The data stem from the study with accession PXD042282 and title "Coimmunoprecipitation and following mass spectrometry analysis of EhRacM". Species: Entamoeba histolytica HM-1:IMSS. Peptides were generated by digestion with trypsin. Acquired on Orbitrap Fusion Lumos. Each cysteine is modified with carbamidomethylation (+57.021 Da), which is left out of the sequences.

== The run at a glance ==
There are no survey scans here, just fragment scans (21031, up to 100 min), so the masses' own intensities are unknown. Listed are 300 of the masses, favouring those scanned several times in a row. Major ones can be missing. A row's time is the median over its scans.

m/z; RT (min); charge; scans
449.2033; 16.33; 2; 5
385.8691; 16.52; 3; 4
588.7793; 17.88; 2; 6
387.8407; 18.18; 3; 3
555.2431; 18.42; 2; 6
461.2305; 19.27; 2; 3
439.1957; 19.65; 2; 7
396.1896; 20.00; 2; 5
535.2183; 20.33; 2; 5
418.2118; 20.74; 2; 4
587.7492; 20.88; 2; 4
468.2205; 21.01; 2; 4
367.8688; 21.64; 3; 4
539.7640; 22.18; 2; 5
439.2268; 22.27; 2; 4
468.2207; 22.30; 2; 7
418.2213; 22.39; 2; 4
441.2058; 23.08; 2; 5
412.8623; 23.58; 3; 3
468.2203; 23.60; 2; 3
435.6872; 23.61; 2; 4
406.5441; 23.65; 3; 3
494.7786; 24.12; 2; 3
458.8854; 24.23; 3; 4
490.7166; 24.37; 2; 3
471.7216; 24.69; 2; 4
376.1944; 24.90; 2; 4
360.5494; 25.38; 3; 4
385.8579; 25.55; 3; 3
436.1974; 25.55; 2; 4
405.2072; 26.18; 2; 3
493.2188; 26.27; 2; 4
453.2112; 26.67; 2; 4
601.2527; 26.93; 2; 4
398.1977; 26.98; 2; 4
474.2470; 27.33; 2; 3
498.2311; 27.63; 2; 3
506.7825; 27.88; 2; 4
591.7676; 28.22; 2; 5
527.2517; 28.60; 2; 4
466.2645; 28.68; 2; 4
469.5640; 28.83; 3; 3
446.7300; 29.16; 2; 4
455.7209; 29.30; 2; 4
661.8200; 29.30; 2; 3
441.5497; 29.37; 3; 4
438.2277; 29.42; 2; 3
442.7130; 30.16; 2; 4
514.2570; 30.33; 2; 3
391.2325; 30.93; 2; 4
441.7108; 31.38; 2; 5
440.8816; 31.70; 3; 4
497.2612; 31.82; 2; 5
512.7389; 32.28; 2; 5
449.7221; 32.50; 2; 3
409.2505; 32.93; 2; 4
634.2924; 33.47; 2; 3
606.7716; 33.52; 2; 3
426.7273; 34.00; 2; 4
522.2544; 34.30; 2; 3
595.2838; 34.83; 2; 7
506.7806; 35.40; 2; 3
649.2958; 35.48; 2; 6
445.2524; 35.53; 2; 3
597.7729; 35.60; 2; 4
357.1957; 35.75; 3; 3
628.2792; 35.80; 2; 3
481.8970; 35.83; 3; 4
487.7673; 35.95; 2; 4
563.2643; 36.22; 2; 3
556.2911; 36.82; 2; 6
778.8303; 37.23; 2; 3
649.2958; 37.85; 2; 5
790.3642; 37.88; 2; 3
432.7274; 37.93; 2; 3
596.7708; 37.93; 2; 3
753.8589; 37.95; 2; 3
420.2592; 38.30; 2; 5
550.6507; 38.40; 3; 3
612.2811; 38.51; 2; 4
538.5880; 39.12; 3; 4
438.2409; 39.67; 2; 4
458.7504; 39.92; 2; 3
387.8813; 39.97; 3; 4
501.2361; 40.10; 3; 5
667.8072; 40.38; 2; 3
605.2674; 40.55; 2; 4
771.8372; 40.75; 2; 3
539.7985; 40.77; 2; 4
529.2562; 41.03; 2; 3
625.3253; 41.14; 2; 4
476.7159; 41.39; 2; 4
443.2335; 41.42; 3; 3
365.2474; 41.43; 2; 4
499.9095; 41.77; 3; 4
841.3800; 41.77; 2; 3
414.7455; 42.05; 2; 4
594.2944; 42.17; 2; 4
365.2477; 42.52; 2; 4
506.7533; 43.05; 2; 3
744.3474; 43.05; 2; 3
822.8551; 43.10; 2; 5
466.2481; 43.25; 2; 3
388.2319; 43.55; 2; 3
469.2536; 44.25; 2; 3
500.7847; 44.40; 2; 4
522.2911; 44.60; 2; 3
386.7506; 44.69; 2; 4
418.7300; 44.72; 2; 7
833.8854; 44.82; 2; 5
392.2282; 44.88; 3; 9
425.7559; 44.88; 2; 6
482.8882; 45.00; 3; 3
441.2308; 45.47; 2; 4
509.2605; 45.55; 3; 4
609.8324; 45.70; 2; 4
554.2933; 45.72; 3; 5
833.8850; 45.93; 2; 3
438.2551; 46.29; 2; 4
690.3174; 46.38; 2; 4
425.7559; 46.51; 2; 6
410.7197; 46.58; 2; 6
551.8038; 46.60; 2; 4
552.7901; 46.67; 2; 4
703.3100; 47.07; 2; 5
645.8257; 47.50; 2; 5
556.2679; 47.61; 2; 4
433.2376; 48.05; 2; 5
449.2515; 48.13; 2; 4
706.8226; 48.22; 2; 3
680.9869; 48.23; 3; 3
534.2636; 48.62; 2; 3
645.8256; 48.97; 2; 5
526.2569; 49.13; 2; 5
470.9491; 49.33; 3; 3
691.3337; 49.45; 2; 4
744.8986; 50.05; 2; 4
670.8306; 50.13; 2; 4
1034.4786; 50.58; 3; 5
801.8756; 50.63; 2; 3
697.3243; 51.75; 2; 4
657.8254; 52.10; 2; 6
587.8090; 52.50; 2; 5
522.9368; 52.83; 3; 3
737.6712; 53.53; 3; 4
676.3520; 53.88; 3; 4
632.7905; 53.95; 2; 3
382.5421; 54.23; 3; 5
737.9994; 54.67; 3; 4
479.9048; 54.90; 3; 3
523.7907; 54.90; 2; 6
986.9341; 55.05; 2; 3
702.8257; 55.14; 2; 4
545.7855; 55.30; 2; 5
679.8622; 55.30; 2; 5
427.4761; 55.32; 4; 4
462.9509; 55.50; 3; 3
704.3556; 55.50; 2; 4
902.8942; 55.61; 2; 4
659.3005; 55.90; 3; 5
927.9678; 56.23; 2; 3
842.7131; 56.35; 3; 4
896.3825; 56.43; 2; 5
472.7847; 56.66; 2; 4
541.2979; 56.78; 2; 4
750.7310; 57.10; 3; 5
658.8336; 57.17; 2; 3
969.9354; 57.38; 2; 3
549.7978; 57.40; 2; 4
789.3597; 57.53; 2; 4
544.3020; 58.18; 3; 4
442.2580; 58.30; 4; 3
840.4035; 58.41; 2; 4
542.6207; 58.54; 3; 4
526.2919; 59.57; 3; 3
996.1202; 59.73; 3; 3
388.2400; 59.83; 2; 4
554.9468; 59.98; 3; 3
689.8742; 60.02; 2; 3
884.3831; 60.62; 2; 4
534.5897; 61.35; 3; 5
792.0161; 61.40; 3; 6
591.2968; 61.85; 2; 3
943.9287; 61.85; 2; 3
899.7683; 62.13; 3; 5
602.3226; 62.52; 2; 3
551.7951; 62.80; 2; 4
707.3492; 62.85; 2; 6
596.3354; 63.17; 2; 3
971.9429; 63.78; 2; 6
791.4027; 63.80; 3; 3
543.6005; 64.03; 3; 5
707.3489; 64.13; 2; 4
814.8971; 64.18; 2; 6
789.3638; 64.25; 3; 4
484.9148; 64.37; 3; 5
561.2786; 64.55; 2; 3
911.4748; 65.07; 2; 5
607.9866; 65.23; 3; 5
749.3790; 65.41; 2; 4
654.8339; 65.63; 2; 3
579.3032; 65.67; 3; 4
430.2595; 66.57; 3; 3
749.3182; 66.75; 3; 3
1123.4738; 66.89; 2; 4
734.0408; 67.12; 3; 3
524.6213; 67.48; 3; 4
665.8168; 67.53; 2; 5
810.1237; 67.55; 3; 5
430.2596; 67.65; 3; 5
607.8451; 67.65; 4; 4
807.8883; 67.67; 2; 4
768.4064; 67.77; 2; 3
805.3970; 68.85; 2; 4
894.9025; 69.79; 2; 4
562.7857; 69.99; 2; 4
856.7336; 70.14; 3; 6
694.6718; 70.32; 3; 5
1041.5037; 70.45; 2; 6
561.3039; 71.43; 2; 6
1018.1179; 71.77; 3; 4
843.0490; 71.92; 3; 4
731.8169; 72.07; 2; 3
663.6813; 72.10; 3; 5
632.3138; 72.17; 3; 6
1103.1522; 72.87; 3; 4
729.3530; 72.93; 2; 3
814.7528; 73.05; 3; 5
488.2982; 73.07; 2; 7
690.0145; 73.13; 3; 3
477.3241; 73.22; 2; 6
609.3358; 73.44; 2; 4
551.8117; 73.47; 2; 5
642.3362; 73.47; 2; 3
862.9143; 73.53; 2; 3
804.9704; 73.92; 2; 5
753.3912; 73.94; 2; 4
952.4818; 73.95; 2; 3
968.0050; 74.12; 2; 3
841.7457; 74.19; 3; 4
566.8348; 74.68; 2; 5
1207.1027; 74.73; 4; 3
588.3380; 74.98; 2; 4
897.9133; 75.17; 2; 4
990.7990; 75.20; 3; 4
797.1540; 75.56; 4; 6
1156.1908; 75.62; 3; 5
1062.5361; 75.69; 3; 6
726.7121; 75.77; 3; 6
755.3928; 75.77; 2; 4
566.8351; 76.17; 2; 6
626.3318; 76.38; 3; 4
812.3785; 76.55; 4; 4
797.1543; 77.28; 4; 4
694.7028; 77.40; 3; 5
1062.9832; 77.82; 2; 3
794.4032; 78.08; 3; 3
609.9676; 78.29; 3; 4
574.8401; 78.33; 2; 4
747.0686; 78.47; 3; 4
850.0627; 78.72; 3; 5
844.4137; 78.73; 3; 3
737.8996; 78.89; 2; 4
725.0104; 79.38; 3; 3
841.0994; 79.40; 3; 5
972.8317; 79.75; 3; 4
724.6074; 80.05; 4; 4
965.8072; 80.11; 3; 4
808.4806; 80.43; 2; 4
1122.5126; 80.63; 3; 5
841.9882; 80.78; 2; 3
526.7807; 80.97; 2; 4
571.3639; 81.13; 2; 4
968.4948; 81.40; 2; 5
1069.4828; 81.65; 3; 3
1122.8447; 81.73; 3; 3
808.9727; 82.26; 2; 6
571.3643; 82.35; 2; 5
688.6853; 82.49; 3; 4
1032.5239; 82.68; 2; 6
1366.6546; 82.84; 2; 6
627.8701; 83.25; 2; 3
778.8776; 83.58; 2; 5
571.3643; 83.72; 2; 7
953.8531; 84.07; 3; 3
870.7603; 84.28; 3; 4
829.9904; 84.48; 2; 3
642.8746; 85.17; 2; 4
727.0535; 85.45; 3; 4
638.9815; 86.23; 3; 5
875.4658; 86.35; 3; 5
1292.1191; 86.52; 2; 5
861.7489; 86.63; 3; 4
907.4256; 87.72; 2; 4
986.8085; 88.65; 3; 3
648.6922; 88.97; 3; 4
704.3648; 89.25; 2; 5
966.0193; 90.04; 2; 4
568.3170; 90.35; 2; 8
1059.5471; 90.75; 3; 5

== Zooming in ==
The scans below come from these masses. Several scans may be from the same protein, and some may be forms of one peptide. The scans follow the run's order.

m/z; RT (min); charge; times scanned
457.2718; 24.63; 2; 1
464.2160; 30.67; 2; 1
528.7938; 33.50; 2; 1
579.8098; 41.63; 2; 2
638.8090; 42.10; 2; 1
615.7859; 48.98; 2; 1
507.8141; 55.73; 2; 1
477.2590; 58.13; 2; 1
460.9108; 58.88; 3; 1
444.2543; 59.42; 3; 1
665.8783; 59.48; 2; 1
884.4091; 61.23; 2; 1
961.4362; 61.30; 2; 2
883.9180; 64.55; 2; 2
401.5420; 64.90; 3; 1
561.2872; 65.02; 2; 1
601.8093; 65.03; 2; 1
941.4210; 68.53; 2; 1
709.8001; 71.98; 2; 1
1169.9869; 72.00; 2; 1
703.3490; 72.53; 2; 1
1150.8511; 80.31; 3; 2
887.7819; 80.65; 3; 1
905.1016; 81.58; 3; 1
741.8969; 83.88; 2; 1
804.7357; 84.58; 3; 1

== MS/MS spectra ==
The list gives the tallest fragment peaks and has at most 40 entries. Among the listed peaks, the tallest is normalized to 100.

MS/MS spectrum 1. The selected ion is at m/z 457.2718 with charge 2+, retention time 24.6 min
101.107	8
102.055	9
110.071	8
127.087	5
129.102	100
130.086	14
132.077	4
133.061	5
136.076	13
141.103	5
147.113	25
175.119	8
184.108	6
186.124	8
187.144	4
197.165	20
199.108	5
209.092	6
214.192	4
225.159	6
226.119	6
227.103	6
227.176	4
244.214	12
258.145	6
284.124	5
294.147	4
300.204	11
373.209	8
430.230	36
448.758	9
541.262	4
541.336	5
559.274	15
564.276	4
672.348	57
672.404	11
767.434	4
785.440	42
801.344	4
Labelled peaks: y1 = 147.113, y3 = 373.209, y4 = 430.230, y5 = 559.274, y7 = 785.440, b5 = 541.336, b7 = 767.434, y1-H2O = 129.102, y1-NH3 = 130.086, y2-H2O = 258.145, y5-H2O = 541.262, b2-NH3 = 225.159, a1 = 101.107, a2 = 214.192, precursor-NH3²⁺ = 448.758, internal PE-CO = 199.108, internal PE-H2O = 209.092, internal PE = 227.103, internal IL = 227.176, internal EGP = 284.124, imm. E = 102.055
Possible identities:
1. KILEGPEK | high, 99%

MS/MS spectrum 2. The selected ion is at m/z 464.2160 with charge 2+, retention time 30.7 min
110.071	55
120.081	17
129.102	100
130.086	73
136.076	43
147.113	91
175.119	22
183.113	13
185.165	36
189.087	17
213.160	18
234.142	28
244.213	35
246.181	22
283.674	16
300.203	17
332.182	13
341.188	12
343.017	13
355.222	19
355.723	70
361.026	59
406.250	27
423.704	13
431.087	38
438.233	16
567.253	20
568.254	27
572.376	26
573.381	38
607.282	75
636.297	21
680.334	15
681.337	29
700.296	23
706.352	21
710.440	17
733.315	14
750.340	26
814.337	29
Labelled peaks: y1 = 147.113, y2 = 234.142, y4 = 438.233, y6 = 700.296, y7 = 814.337, y1-H2O = 129.102, y1-NH3 = 130.086, y6-CH4SO = 636.297, y7-CH4SO = 750.340, imm. F = 120.081
Possible identities:
1. LNM(ox)DGFSK | high, 99%

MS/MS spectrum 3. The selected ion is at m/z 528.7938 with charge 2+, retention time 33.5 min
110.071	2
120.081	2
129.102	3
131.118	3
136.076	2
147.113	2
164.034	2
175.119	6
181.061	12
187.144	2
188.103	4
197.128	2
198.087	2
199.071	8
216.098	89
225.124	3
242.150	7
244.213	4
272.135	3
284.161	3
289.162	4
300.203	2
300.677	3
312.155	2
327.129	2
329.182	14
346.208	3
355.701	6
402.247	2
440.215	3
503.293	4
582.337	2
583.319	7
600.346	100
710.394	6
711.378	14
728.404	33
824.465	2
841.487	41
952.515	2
Labelled peaks: y1 = 175.119, y2 = 289.162, y3 = 402.247, y4 = 503.293, y5 = 600.346, y5²⁺ = 300.677, y6 = 728.404, y7 = 841.487, b2 = 216.098, b3 = 329.182, y2-NH3 = 272.135, y5-H2O = 582.337, y5-NH3 = 583.319, y6-H2O = 710.394, y6-NH3 = 711.378, y6-H2O²⁺ = 355.701, y7-NH3 = 824.465, y8-NH3 = 952.515, b2-H2O = 198.087, b2-NH3 = 199.071, b3-NH3 = 312.155, b4-NH3 = 440.215, a2 = 188.103, internal QI = 242.150
Possible identities:
1. SQIQPTINR | high, 99%

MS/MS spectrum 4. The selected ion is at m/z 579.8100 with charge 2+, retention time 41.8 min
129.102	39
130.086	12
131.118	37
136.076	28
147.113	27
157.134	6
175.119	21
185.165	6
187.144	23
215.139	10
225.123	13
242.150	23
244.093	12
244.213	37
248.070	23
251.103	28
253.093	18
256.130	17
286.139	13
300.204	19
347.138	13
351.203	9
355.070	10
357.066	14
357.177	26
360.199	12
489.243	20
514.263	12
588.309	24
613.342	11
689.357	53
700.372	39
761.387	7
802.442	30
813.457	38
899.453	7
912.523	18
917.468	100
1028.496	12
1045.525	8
Labelled peaks: y1 = 175.119, y3 = 360.199, y4 = 489.243, y5 = 588.309, y6 = 689.357, y7 = 802.442, y8 = 917.468, y9 = 1045.525, b2 = 242.150, b3 = 357.177, y8-H2O = 899.453, y9-NH3 = 1028.496, y9-H2O²⁺ = 514.263, b2-NH3 = 225.123, internal LT-CO = 187.144, internal LT = 215.139, internal QD = 244.093
Possible identities:
1. LQDLTVEANR | high, 99%

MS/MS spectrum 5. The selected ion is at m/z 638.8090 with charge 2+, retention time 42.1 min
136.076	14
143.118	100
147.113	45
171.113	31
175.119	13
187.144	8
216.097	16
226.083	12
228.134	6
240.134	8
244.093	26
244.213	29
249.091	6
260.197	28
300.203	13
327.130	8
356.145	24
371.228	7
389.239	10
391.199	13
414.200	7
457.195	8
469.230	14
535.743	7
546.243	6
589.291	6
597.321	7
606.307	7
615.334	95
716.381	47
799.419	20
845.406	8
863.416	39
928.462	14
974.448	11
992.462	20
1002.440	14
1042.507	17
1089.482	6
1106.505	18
Labelled peaks: y1 = 147.113, y2 = 260.197, y3 = 389.239, y5 = 615.334, y6 = 716.381, y7 = 863.416, y8 = 992.462, y9 = 1106.505, b2 = 171.113, b4 = 414.200, y3-H2O = 371.228, y5-H2O = 597.321, y7-CH4SO = 799.419, y7-H2O = 845.406, y8-CH4SO = 928.462, y8-H2O = 974.448, y9-CH4SO = 1042.507, y9-NH3 = 1089.482, a2 = 143.118, internal NE-CO = 216.097, internal NE-H2O = 226.083, internal LN = 228.134, internal NE = 244.093, internal M(ox)T = 249.091, internal PEE = 356.145, internal TPEE = 457.195, internal PEEL = 469.230
Possible identities:
1. GLNEM(ox)TPEELK | high, 99%

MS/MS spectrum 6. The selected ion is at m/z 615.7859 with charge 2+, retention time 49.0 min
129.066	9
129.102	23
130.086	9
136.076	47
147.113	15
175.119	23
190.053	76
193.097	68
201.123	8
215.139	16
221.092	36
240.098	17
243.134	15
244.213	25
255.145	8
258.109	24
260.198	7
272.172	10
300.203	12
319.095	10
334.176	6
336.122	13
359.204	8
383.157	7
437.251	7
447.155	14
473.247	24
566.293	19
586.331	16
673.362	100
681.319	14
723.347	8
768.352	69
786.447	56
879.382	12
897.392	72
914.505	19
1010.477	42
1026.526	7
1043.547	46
Labelled peaks: y1 = 175.119, y3 = 437.251, y4 = 566.293, y5 = 681.319, y6 = 768.352, y7 = 897.392, y8 = 1010.477, b2 = 221.092, b3 = 334.176, y7-H2O = 879.382, a2 = 193.097, internal LE-CO = 215.139, internal LE = 243.134, imm. Y = 136.076
Possible identities:
1. GYLESDEYVR | high, 99%

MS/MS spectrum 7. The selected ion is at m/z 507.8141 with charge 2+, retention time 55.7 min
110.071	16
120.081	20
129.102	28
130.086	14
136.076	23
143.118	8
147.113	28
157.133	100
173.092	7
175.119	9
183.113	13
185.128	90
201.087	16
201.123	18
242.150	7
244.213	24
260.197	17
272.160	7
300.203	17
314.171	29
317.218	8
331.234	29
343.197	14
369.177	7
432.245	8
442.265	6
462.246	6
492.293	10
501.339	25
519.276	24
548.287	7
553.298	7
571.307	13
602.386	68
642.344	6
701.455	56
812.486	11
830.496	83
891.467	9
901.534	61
Labelled peaks: y1 = 147.113, y2 = 260.197, y3 = 331.234, y5 = 501.339, y6 = 602.386, y7 = 701.455, y8 = 830.496, y9 = 901.534, b2 = 185.128, b3 = 314.171, b6 = 571.307, y1-H2O = 129.102, y1-NH3 = 130.086, y8-H2O = 812.486, y9-H2O²⁺ = 442.265, b6-H2O = 553.298, a2 = 157.133, internal AE-CO = 173.092, internal VT-H2O = 183.113, internal AE = 201.087, internal VT = 201.123, internal GIA = 242.150, internal TGI = 272.160, internal TGIA = 343.197
Possible identities:
1. LAEVTGIALK | high, 99%

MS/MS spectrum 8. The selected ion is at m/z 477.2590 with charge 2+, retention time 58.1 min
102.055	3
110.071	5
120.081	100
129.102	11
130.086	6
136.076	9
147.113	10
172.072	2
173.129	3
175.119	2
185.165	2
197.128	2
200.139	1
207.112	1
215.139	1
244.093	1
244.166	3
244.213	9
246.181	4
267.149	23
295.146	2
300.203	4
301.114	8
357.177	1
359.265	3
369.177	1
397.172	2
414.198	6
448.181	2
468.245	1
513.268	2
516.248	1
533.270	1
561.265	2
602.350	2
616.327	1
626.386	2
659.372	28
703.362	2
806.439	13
Labelled peaks: y1 = 147.113, y2 = 246.181, y3 = 359.265, y5 = 602.350, y6 = 659.372, y7 = 806.439, b2 = 295.146, y1-H2O = 129.102, y1-NH3 = 130.086, a2 = 267.149, internal GN = 172.072, internal NE = 244.093, internal GNE = 301.114, internal NEL = 357.177, internal GNEL = 414.198, internal FGNE = 448.181, imm. E = 102.055, imm. F = 120.081
Possible identities:
1. FFGNELVK | high, 99%

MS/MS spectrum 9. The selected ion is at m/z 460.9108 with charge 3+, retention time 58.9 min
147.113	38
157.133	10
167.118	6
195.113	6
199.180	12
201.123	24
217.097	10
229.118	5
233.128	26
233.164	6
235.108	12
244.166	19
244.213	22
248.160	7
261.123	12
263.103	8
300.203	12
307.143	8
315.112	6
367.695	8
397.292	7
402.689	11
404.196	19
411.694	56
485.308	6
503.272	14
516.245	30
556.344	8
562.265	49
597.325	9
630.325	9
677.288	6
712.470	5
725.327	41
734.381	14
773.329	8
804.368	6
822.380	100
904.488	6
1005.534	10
Labelled peaks: y1 = 147.113, y2 = 248.160, y5 = 597.325, y6 = 734.381, y6²⁺ = 367.695, y8 = 904.488, y9 = 1005.534, y9²⁺ = 503.272, b2 = 263.103, b5-H2O = 516.245, a2 = 235.108
Possible identities:
1. FDITGIHSVYTK | high, 99%

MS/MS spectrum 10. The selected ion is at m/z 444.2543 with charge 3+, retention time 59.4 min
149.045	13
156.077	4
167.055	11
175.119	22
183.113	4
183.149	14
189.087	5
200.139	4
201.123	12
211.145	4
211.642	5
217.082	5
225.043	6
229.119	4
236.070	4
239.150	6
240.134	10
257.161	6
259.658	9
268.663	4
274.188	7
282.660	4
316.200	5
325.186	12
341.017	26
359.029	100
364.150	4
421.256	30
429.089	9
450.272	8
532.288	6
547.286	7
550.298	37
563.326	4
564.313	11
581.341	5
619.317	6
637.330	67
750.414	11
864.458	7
Labelled peaks: y1 = 175.119, y2 = 274.188, y3 = 421.256, y4 = 550.298, y5 = 637.330, y6 = 750.414, y7 = 864.458, b2 = 257.161, b5 = 581.341, y4-H2O = 532.288, y5-H2O = 619.317, b2-H2O = 239.150, b2-NH3 = 240.134, b4-NH3 = 450.272, b5-H2O = 563.326, b5-NH3 = 564.313, b5-NH3²⁺ = 282.660, internal LS-H2O = 183.113, internal PI-CO = 183.149, internal SE-CO = 189.087, internal LS = 201.123, internal PI = 211.145, internal SE = 217.082, internal PIN = 325.186, internal SEF = 364.150
Possible identities:
1. QKPINLSEFVR | high, 99%

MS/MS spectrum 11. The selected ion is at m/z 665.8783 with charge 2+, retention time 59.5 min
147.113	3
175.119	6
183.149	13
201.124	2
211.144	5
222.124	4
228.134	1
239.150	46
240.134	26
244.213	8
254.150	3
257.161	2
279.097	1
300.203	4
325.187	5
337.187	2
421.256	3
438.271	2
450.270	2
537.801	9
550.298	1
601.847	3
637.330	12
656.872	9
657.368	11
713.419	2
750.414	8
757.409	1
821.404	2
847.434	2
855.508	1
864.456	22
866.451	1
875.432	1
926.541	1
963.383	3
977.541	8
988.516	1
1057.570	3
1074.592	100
Same neutral mass as scan 10, at another charge and at about the same time. The peaks in common include scan 10's b2, y1, y3, y4, y5, y6 and y7.
Labelled peaks: y1 = 175.119, y3 = 421.256, y4 = 550.298, y5 = 637.330, y6 = 750.414, y7 = 864.456, y8 = 977.541, y9 = 1074.592, y9²⁺ = 537.801, y10²⁺ = 601.847, b2 = 257.161, b9 = 1057.570, y7-NH3 = 847.434, b2-H2O = 239.150, b2-NH3 = 240.134, b3-NH3 = 337.187, b4-NH3 = 450.270, precursor-H2O²⁺ = 656.872, precursor-NH3²⁺ = 657.368, internal PI-CO = 183.149, internal LS = 201.124, internal PI = 211.144, internal IN = 228.134, internal PIN = 325.187, internal PINL = 438.271
Possible identities:
1. QKPINLSEFVR | high, 99%

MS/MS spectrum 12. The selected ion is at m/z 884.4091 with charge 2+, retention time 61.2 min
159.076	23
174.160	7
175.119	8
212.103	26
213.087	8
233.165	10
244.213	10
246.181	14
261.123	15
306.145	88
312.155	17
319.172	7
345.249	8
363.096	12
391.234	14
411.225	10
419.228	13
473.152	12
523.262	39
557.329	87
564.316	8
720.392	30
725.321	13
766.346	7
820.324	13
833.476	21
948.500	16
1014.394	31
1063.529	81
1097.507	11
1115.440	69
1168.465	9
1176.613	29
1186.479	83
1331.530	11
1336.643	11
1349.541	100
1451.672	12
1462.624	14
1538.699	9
Labelled peaks: y2 = 246.181, y3 = 345.249, y5 = 557.329, y6 = 720.392, y7 = 833.476, y8 = 948.500, y9 = 1063.529, y10 = 1176.613, y11 = 1336.643, y12 = 1451.672, y13 = 1538.699, b2 = 159.076, y9-H2O²⁺ = 523.262, b3-H2O = 212.103, internal PD = 213.087, internal YP = 261.123, internal PDV = 312.155, internal SDC = 363.096, internal PDVV = 411.225
Possible identities:
1. ASASDCLN(deam)DIYPDVVK | high, 99%

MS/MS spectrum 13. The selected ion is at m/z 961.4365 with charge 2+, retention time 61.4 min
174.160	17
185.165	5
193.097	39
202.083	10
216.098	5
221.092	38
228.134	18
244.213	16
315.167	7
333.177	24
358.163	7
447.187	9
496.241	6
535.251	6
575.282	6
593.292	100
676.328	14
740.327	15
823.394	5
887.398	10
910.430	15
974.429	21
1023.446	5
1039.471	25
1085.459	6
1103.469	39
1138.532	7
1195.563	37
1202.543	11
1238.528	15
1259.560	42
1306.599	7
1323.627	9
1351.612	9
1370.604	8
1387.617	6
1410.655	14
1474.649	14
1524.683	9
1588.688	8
Labelled peaks: y3 = 333.177, y4 = 496.241, y5 = 593.292, y6 = 740.327, y7 = 887.398, y8 = 974.429, y9 = 1103.469, y10 = 1202.543, y11 = 1259.560, y12 = 1387.617, y13 = 1474.649, y14 = 1588.688, b2 = 221.092, b5 = 535.251, y3-H2O = 315.167, y5-H2O = 575.282, y6-CH4SO = 676.328, y7-CH4SO = 823.394, y8-CH4SO = 910.430, y9-CH4SO = 1039.471, y9-H2O = 1085.459, y11-CH4SO = 1195.563, y12-CH4SO = 1323.627, y12-NH3 = 1370.604, y13-CH4SO = 1410.655, a2 = 193.097, internal NS = 202.083, internal SQ = 216.098, internal LN = 228.134, internal PYGE = 447.187
Possible identities:
1. GYLNSQGVESFM(ox)PYGEK | high, 99%

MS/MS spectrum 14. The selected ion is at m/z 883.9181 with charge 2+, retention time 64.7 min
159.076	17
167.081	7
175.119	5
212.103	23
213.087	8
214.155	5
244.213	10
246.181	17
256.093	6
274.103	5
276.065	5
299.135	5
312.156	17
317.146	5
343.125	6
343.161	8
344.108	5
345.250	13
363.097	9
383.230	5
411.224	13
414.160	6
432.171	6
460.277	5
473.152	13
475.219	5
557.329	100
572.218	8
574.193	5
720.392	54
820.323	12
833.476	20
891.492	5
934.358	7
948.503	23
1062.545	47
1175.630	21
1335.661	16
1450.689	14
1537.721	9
Relative to scan 12, this peptide measures about 0.98 Da lighter. Shared peaks include that scan's b2, y2, y3, y5, y6, y7 and y8. Shifted by that mass: scan 12's y9 to 1062.545, y10 to 1175.630, y11 to 1335.661, y12 to 1450.689, y13 to 1537.721.
Labelled peaks: y2 = 246.181, y3 = 345.250, y4 = 460.277, y5 = 557.329, y6 = 720.392, y7 = 833.476, y8 = 948.503, y9 = 1062.545, y10 = 1175.630, y11 = 1335.661, y12 = 1450.689, y13 = 1537.721, b2 = 159.076, b4 = 317.146, b5 = 432.171, b9 = 934.358, b3-H2O = 212.103, b4-H2O = 299.135, b5-H2O = 414.160, b6-H2O = 574.193, internal PD = 213.087, internal ASD-H2O = 256.093, internal ASD = 274.103, internal DC = 276.065, internal PDV = 312.156, internal LND = 343.161, internal SDC = 363.097, internal PDVV = 411.224, internal YPDV = 475.219
Possible identities:
1. ASASDCLNDIYPDVVK | high, 99%

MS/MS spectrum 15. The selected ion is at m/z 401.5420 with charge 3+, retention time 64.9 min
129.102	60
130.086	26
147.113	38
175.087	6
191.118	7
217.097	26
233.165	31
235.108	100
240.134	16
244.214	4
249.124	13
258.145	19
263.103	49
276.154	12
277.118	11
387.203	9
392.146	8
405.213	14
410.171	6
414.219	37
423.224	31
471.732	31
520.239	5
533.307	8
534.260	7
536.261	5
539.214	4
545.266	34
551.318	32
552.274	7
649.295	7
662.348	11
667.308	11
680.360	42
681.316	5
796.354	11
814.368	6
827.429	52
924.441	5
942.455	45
Labelled peaks: y1 = 147.113, y2 = 276.154, y3 = 423.224, y4 = 551.318, y5 = 680.360, y6 = 827.429, y6²⁺ = 414.219, y7 = 942.455, y7²⁺ = 471.732, y8²⁺ = 545.266, y1-H2O = 129.102, y1-NH3 = 130.086, y2-H2O = 258.145, y3-H2O = 405.213, y4-H2O = 533.307, y5-H2O = 662.348, y7-H2O = 924.441, y8-H2O²⁺ = 536.261, b8-NH3²⁺ = 520.239, a2 = 233.165, internal FD-CO = 235.108, internal FE-CO = 249.124, internal FD = 263.103, internal FE = 277.118, internal DFE = 392.146, internal FDF = 410.171, internal FDFE = 539.214
Possible identities:
1. LFDFEKFEK | high, 99%

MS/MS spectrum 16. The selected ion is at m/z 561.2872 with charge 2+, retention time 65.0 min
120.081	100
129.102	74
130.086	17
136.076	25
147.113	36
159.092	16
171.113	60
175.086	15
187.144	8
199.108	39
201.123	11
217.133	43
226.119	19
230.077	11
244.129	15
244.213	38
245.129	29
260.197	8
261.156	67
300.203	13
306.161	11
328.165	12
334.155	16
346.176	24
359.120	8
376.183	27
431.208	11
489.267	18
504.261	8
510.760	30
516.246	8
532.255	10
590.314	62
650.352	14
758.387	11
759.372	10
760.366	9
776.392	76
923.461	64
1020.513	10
Labelled peaks: y1 = 147.113, y2 = 261.156, y3 = 376.183, y4 = 489.267, y5 = 590.314, y6 = 776.392, y7 = 923.461, y8 = 1020.513, y8²⁺ = 510.760, b2 = 199.108, b3 = 346.176, b4 = 532.255, y1-H2O = 129.102, y1-NH3 = 130.086, y2-NH3 = 244.129, y6-H2O = 758.387, y6-NH3 = 759.372, b3-H2O = 328.165, a2 = 171.113, a4 = 504.261, internal PF-CO = 217.133, internal DN = 230.077, internal PF = 245.129, internal FW-CO = 306.161, internal FW = 334.155, internal PFW = 431.208, internal WTLD = 516.246, internal PFWTLD = 760.366, imm. F = 120.081, imm. W = 159.092
Possible identities:
1. TPFWTLDNK | high, 99%

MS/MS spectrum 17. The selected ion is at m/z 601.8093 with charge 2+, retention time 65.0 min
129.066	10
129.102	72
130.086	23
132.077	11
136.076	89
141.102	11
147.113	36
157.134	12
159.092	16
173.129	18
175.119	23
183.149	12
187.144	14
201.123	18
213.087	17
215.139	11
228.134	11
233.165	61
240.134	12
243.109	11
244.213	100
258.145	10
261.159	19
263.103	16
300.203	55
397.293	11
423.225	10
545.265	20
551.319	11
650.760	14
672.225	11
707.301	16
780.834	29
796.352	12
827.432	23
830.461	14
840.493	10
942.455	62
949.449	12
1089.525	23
Same neutral mass as scan 15, in a different charge state and at about the same time. Recurring here: that scan's y1, y3, y4, y6, y7 and y8²⁺.
Labelled peaks: y1 = 147.113, y3 = 423.225, y4 = 551.319, y6 = 827.432, y7 = 942.455, y8 = 1089.525, y8²⁺ = 545.265, b2 = 261.159, y1-H2O = 129.102, y1-NH3 = 130.086, y2-H2O = 258.145, a2 = 233.165
Possible identities:
1. LFDFEKFEK | high, 99%

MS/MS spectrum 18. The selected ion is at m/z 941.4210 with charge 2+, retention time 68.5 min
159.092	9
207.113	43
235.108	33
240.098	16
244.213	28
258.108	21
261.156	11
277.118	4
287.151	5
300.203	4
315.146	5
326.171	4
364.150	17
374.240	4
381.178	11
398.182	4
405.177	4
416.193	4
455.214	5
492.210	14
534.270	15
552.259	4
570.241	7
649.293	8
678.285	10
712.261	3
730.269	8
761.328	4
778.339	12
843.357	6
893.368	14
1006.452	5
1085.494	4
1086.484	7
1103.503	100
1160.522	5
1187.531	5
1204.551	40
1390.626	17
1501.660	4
Labelled peaks: y2 = 261.156, y3 = 374.240, y4 = 534.270, y5 = 649.293, y6 = 778.339, y7 = 893.368, y8 = 1006.452, y9 = 1103.503, y9²⁺ = 552.259, y10 = 1204.551, y11 = 1390.626, b2 = 235.108, b3 = 364.150, b4 = 492.210, b5 = 678.285, y9-H2O = 1085.494, y10-NH3 = 1187.531, y12-NH3 = 1501.660, b6-H2O = 761.328, b9-H2O = 1086.484, a2 = 207.113, internal EQ-H2O = 240.098, internal EQ = 258.108, internal FE = 277.118, internal QW-CO = 287.151, internal QW = 315.146, internal PLD = 326.171, internal QWT-H2O = 398.182, internal FEQ = 405.177, internal QWT = 416.193, internal PLDE = 455.214, internal PLDED = 570.241, internal PLDEDC = 730.269, imm. W = 159.092
Possible identities:
1. SFEQWTPLDEDCINK | high, 99%

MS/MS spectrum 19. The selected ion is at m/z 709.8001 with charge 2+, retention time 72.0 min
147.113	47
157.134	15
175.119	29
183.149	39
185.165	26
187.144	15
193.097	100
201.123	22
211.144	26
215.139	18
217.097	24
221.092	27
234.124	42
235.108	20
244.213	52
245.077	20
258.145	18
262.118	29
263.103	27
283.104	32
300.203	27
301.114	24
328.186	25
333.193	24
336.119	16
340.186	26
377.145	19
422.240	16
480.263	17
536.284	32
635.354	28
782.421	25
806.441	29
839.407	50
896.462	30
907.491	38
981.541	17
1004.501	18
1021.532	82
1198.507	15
Labelled peaks: y1 = 147.113, y2 = 333.193, y3 = 480.263, y6 = 839.407, y9 = 1198.507, b2 = 221.092, b3 = 336.119, a2 = 193.097
Possible identities:
1. GYDEDPDFFWK | high, 99%
Likely interfering peptide: FDNFNFVNFQK, 2+, precursor 710.34. Ions: b2 = 263.103, b3 = 377.145, y3 = 422.240, y4 = 536.284, y5 = 635.354, y6 = 782.421, y7 = 896.462

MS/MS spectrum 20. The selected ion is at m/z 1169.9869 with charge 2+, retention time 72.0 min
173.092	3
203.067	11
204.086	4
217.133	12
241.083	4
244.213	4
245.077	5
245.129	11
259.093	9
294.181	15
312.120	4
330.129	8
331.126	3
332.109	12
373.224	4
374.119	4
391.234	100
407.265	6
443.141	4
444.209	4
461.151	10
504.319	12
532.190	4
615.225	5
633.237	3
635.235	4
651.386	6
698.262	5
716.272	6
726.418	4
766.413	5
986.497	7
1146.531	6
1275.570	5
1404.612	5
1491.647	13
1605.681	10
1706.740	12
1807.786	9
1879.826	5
Labelled peaks: y2 = 294.181, y3 = 391.234, y4 = 504.319, y5 = 651.386, y6 = 766.413, y8 = 986.497, y9 = 1146.531, y10 = 1275.570, y11 = 1404.612, y12 = 1491.647, y13 = 1605.681, y14 = 1706.740, y15 = 1807.786, b2 = 203.067, b3 = 332.109, b4 = 461.151, b5 = 532.190, b6 = 633.237, y3-H2O = 373.224, b4-H2O = 443.141, b6-H2O = 615.225, b7-H2O = 716.272, internal AT = 173.092, internal PF-CO = 217.133, internal EE-H2O = 241.083, internal DE = 245.077, internal PF = 245.129, internal EE = 259.093, internal EEA-H2O = 312.120, internal EEA = 330.129, internal NSE = 331.126, internal DEE = 374.119
Possible identities:
1. SDEEATTNSEECGYDFIPFK | high, 99%

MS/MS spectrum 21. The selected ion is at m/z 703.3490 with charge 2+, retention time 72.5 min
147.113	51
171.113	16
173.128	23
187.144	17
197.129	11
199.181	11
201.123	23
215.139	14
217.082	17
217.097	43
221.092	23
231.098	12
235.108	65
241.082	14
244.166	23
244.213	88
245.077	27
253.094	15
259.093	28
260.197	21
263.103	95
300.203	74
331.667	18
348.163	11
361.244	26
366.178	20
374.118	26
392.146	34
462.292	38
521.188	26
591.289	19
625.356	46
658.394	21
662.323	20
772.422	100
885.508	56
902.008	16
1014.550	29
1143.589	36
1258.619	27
Labelled peaks: y1 = 147.113, y2 = 260.197, y3 = 361.244, y4 = 462.292, y5 = 625.356, y6 = 772.422, y7 = 885.508, y8 = 1014.550, y9 = 1143.589, y10 = 1258.619, b2 = 263.103, b3 = 392.146, b4 = 521.188, a2 = 235.108, internal TL-CO = 187.144, internal TL-H2O = 197.129, internal TL = 215.139, internal DE-CO = 217.082, internal EE-CO = 231.098, internal EE-H2O = 241.082, internal DE = 245.077, internal EE = 259.093, internal DEE = 374.118
Possible identities:
1. FDEEIFYTTLK | high, 99%

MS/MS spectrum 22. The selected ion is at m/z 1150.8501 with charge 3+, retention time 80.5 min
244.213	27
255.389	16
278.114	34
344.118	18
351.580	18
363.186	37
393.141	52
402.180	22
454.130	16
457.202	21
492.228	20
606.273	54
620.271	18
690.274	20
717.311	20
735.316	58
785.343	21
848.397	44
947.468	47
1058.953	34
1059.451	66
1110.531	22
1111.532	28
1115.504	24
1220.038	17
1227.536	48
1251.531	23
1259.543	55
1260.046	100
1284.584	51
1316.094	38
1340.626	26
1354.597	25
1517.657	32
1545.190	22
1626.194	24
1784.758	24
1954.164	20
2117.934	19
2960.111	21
Labelled peaks: y3 = 363.186, y4 = 492.228, y5 = 606.273, y6 = 735.316, y7 = 848.397, y8 = 947.468, y9 = 1110.531, y11 = 1354.597, y12 = 1517.657, y17²⁺ = 1058.953, y18²⁺ = 1115.504, y20²⁺ = 1259.543, y21²⁺ = 1316.094, y6-H2O = 717.311, y20-CH4SO²⁺ = 1227.536, b6-NH3 = 690.274, internal YN = 278.114, internal NDN = 344.118, internal YND = 393.141, internal LCQ = 402.180, internal NDNL = 457.202, y17²⁺ isotope = 1059.451, y9 isotope = 1111.532, y20²⁺ isotope = 1260.046
Possible identities:
1. SIYNDNLLCQLSLM(ox)DHYDEYVIENESEK | fairly high, 90%

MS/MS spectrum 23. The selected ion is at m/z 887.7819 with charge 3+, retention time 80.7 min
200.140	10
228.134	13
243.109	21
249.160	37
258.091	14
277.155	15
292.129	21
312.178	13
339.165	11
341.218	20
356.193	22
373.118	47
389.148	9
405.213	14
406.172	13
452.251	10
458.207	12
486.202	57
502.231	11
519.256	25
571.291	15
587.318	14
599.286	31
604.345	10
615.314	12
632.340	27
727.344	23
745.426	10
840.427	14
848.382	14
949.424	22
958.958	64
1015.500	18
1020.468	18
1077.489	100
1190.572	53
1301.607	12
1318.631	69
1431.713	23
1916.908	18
Labelled peaks: y2 = 312.178, y6 = 848.382, y7 = 949.424, y8 = 1020.468, y9 = 1077.489, y10 = 1190.572, y11 = 1318.631, y12 = 1431.713, y16 = 1916.908, y16²⁺ = 958.958, y17²⁺ = 1015.500, b2 = 277.155, b3 = 405.213, b4 = 519.256, b5 = 632.340, b6 = 745.426, y11-NH3 = 1301.607, b4-NH3 = 502.231, b5-NH3 = 615.314, a2 = 249.160, a5 = 604.345, internal NL-CO = 200.140, internal NL = 228.134, internal QN = 243.109, internal PC = 258.091, internal YQ = 292.129, internal NLL = 341.218, internal QNL = 356.193, internal PCD = 373.118, internal CDL = 389.148, internal YQN = 406.172, internal LPCD = 486.202, internal PCDLI = 599.286, internal PCDLIQ = 727.344
Possible identities:
1. IYQNLLPCDLIQLGATCQTFHR | high, 99%

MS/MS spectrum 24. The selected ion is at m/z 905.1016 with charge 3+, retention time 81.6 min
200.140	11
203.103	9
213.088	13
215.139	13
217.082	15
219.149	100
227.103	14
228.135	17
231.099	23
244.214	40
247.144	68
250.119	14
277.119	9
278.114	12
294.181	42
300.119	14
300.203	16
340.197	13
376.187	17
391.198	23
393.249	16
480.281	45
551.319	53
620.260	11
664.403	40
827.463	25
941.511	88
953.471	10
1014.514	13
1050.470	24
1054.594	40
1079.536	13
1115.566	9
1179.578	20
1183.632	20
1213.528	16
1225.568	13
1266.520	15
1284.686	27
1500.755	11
Labelled peaks: y2 = 294.181, y3 = 393.249, y4 = 480.281, y5 = 551.319, y6 = 664.403, y7 = 827.463, y8 = 941.511, y9 = 1054.594, y10 = 1183.632, y11 = 1284.686, y13 = 1500.755, b2 = 247.144, b3 = 376.187, b5 = 620.260, b9 = 1050.470, b10 = 1213.528, y21-NH3²⁺ = 1225.568, a2 = 219.149, internal IN-CO = 200.140, internal ET-CO = 203.103, internal ET-H2O = 213.088, internal SE = 217.082, internal IN = 228.135, internal ET = 231.099, internal NY-CO = 250.119, internal FE = 277.119, internal NY = 278.114, internal INY = 391.198
Possible identities:
1. VFEEDKTSNYSETEINYIASVFK | high, 99%

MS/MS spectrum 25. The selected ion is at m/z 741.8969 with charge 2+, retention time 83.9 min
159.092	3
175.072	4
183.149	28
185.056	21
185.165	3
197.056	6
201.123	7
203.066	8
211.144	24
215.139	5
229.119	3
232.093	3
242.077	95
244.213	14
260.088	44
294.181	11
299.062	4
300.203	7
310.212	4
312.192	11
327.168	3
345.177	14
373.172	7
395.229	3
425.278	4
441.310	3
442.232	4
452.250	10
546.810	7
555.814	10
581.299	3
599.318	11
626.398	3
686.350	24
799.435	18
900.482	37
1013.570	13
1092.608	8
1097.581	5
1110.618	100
Labelled peaks: y2 = 294.181, y3 = 395.229, y4 = 452.250, y5 = 599.318, y6 = 686.350, y7 = 799.435, y8 = 900.482, y9 = 1013.570, y10 = 1110.618, y10²⁺ = 555.814, b2 = 203.066, b3 = 260.088, b4 = 373.172, y8-NH3²⁺ = 442.232, y10-H2O = 1092.608, y10-H2O²⁺ = 546.810, b2-H2O = 185.056, b3-H2O = 242.077, a2 = 175.072, a3 = 232.093, a4 = 345.177, internal LP-CO = 183.149, internal LS = 201.123, internal LP = 211.144, internal LT = 215.139, internal PLT = 312.192, internal LPLT = 425.278
Possible identities:
1. DSGLPLTLSFGTFK | high, 99%

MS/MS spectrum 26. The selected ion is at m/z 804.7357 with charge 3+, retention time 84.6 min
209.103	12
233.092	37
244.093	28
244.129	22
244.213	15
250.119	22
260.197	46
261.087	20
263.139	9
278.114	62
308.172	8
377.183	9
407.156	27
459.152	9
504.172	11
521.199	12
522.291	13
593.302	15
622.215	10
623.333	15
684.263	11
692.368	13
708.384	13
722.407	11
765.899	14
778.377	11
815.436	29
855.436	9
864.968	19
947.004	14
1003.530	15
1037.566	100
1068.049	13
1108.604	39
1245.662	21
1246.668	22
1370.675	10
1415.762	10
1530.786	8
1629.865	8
Labelled peaks: y2 = 260.197, y4 = 522.291, y6 = 722.407, y9 = 1037.566, y10 = 1108.604, y11 = 1245.662, y11²⁺ = 623.333, y13 = 1415.762, y13²⁺ = 708.384, y14 = 1530.786, y14²⁺ = 765.899, y15 = 1629.865, y15²⁺ = 815.436, y16²⁺ = 864.968, y18²⁺ = 1003.530, y19²⁺ = 1068.049, b2 = 278.114, b3 = 407.156, b4 = 521.199, b5 = 684.263, b2-NH3 = 261.087, b4-NH3 = 504.172, a2 = 250.119, internal HA = 209.103, internal NE = 244.093, internal YV = 263.139, internal GLH = 308.172, internal NYV = 377.183, y11 isotope = 1246.668
Possible identities:
1. YNENYVVDGLHAPAFSIFDIK | high, 99%

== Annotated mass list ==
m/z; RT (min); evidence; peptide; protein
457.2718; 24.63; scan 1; KILEGPEK; dihydropyrimidine dehydrogenase (NADP(+)) (C4LX69)
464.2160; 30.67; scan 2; LNM(ox)DGFSK; Exocyst complex component sec10, putative (C4M6G1)
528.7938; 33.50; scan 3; SQIQPTINR; F-box domain containing membrane protein, putative (C4LWF3)
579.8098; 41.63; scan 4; LQDLTVEANR; Exocyst complex component sec10, putative (C4M6G1)
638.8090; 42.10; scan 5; GLNEM(ox)TPEELK; dihydropyrimidine dehydrogenase (NADP(+)) (C4LX69)
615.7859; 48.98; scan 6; GYLESDEYVR; Uncharacterized protein (C4LZ56)
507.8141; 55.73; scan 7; LAEVTGIALK; dihydropyrimidine dehydrogenase (NADP(+)) (C4LX69)
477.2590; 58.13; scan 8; FFGNELVK; Uncharacterized protein (C4LZ56)
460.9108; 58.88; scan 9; FDITGIHSVYTK; Uncharacterized protein (C4LZ56)
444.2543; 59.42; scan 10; QKPINLSEFVR; F-box domain containing membrane protein, putative (C4LWF3)
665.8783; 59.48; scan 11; QKPINLSEFVR; F-box domain containing membrane protein, putative (C4LWF3)
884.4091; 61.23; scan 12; ASASDCLN(deam)DIYPDVVK; F-box domain containing membrane protein, putative (C4LWF3)
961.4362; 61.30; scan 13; GYLNSQGVESFM(ox)PYGEK; dihydropyrimidine dehydrogenase (NADP(+)) (C4LX69)
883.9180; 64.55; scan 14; ASASDCLNDIYPDVVK; F-box domain containing membrane protein, putative (C4LWF3)
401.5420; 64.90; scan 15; LFDFEKFEK; F-box domain containing membrane protein, putative (C4LWF3)
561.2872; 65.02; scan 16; TPFWTLDNK; dihydropyrimidine dehydrogenase (NADP(+)) (C4LX69)
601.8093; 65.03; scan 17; LFDFEKFEK; F-box domain containing membrane protein, putative (C4LWF3)
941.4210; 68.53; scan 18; SFEQWTPLDEDCINK; Uncharacterized protein (C4LZ56)
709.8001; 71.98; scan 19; GYDEDPDFFWK; Exocyst complex component sec10, putative (C4M6G1)
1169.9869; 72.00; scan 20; SDEEATTNSEECGYDFIPFK; Uncharacterized protein (C4LZ56)
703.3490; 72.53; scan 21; FDEEIFYTTLK; Uncharacterized protein (C4LZ56)
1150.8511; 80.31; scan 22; SIYNDNLLCQLSLM(ox)DHYDEYVIENESEK; F-box domain containing membrane protein, putative (C4LWF3)
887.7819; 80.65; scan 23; IYQNLLPCDLIQLGATCQTFHR; F-box domain containing membrane protein, putative (C4LWF3)
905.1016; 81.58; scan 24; VFEEDKTSNYSETEINYIASVFK; Exocyst complex component sec10, putative (C4M6G1)
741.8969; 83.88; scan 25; DSGLPLTLSFGTFK; Uncharacterized protein (C4LZ56)
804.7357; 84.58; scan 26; YNENYVVDGLHAPAFSIFDIK; Uncharacterized protein (C4LZ56)

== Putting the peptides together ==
- Scans 1, 5, 7, 13 and 16: 5 peptides of dihydropyrimidine dehydrogenase (NADP(+)) (EHI_012980, C4LX69). These scans cover residues 765-790, 798-807, 813-820 and 885-895 of its 901 residues.
- Scans 2, 4, 19 and 24: 4 peptides of Exocyst complex component sec10, putative (EHI_099810, C4M6G1). These scans cover residues 134-143, 340-350, 387-409 and 430-437 of its 744 residues.
- Scans 3, 10, 11, 12, 14, 15, 17, 22 and 23: 6 peptides of F-box domain containing membrane protein, putative (EHI_096400, C4LWF3). These scans cover residues 14-88, 150-158 and 269-279 of its 325 residues.
- Scans 6, 8, 9, 18, 20, 21, 25 and 26: 8 peptides of Uncharacterized protein (EHI_104450, C4LZ56). These scans cover residues 98-118, 147-154, 172-183, 192-205, 327-341, 456-475 and 480-500 of its 538 residues.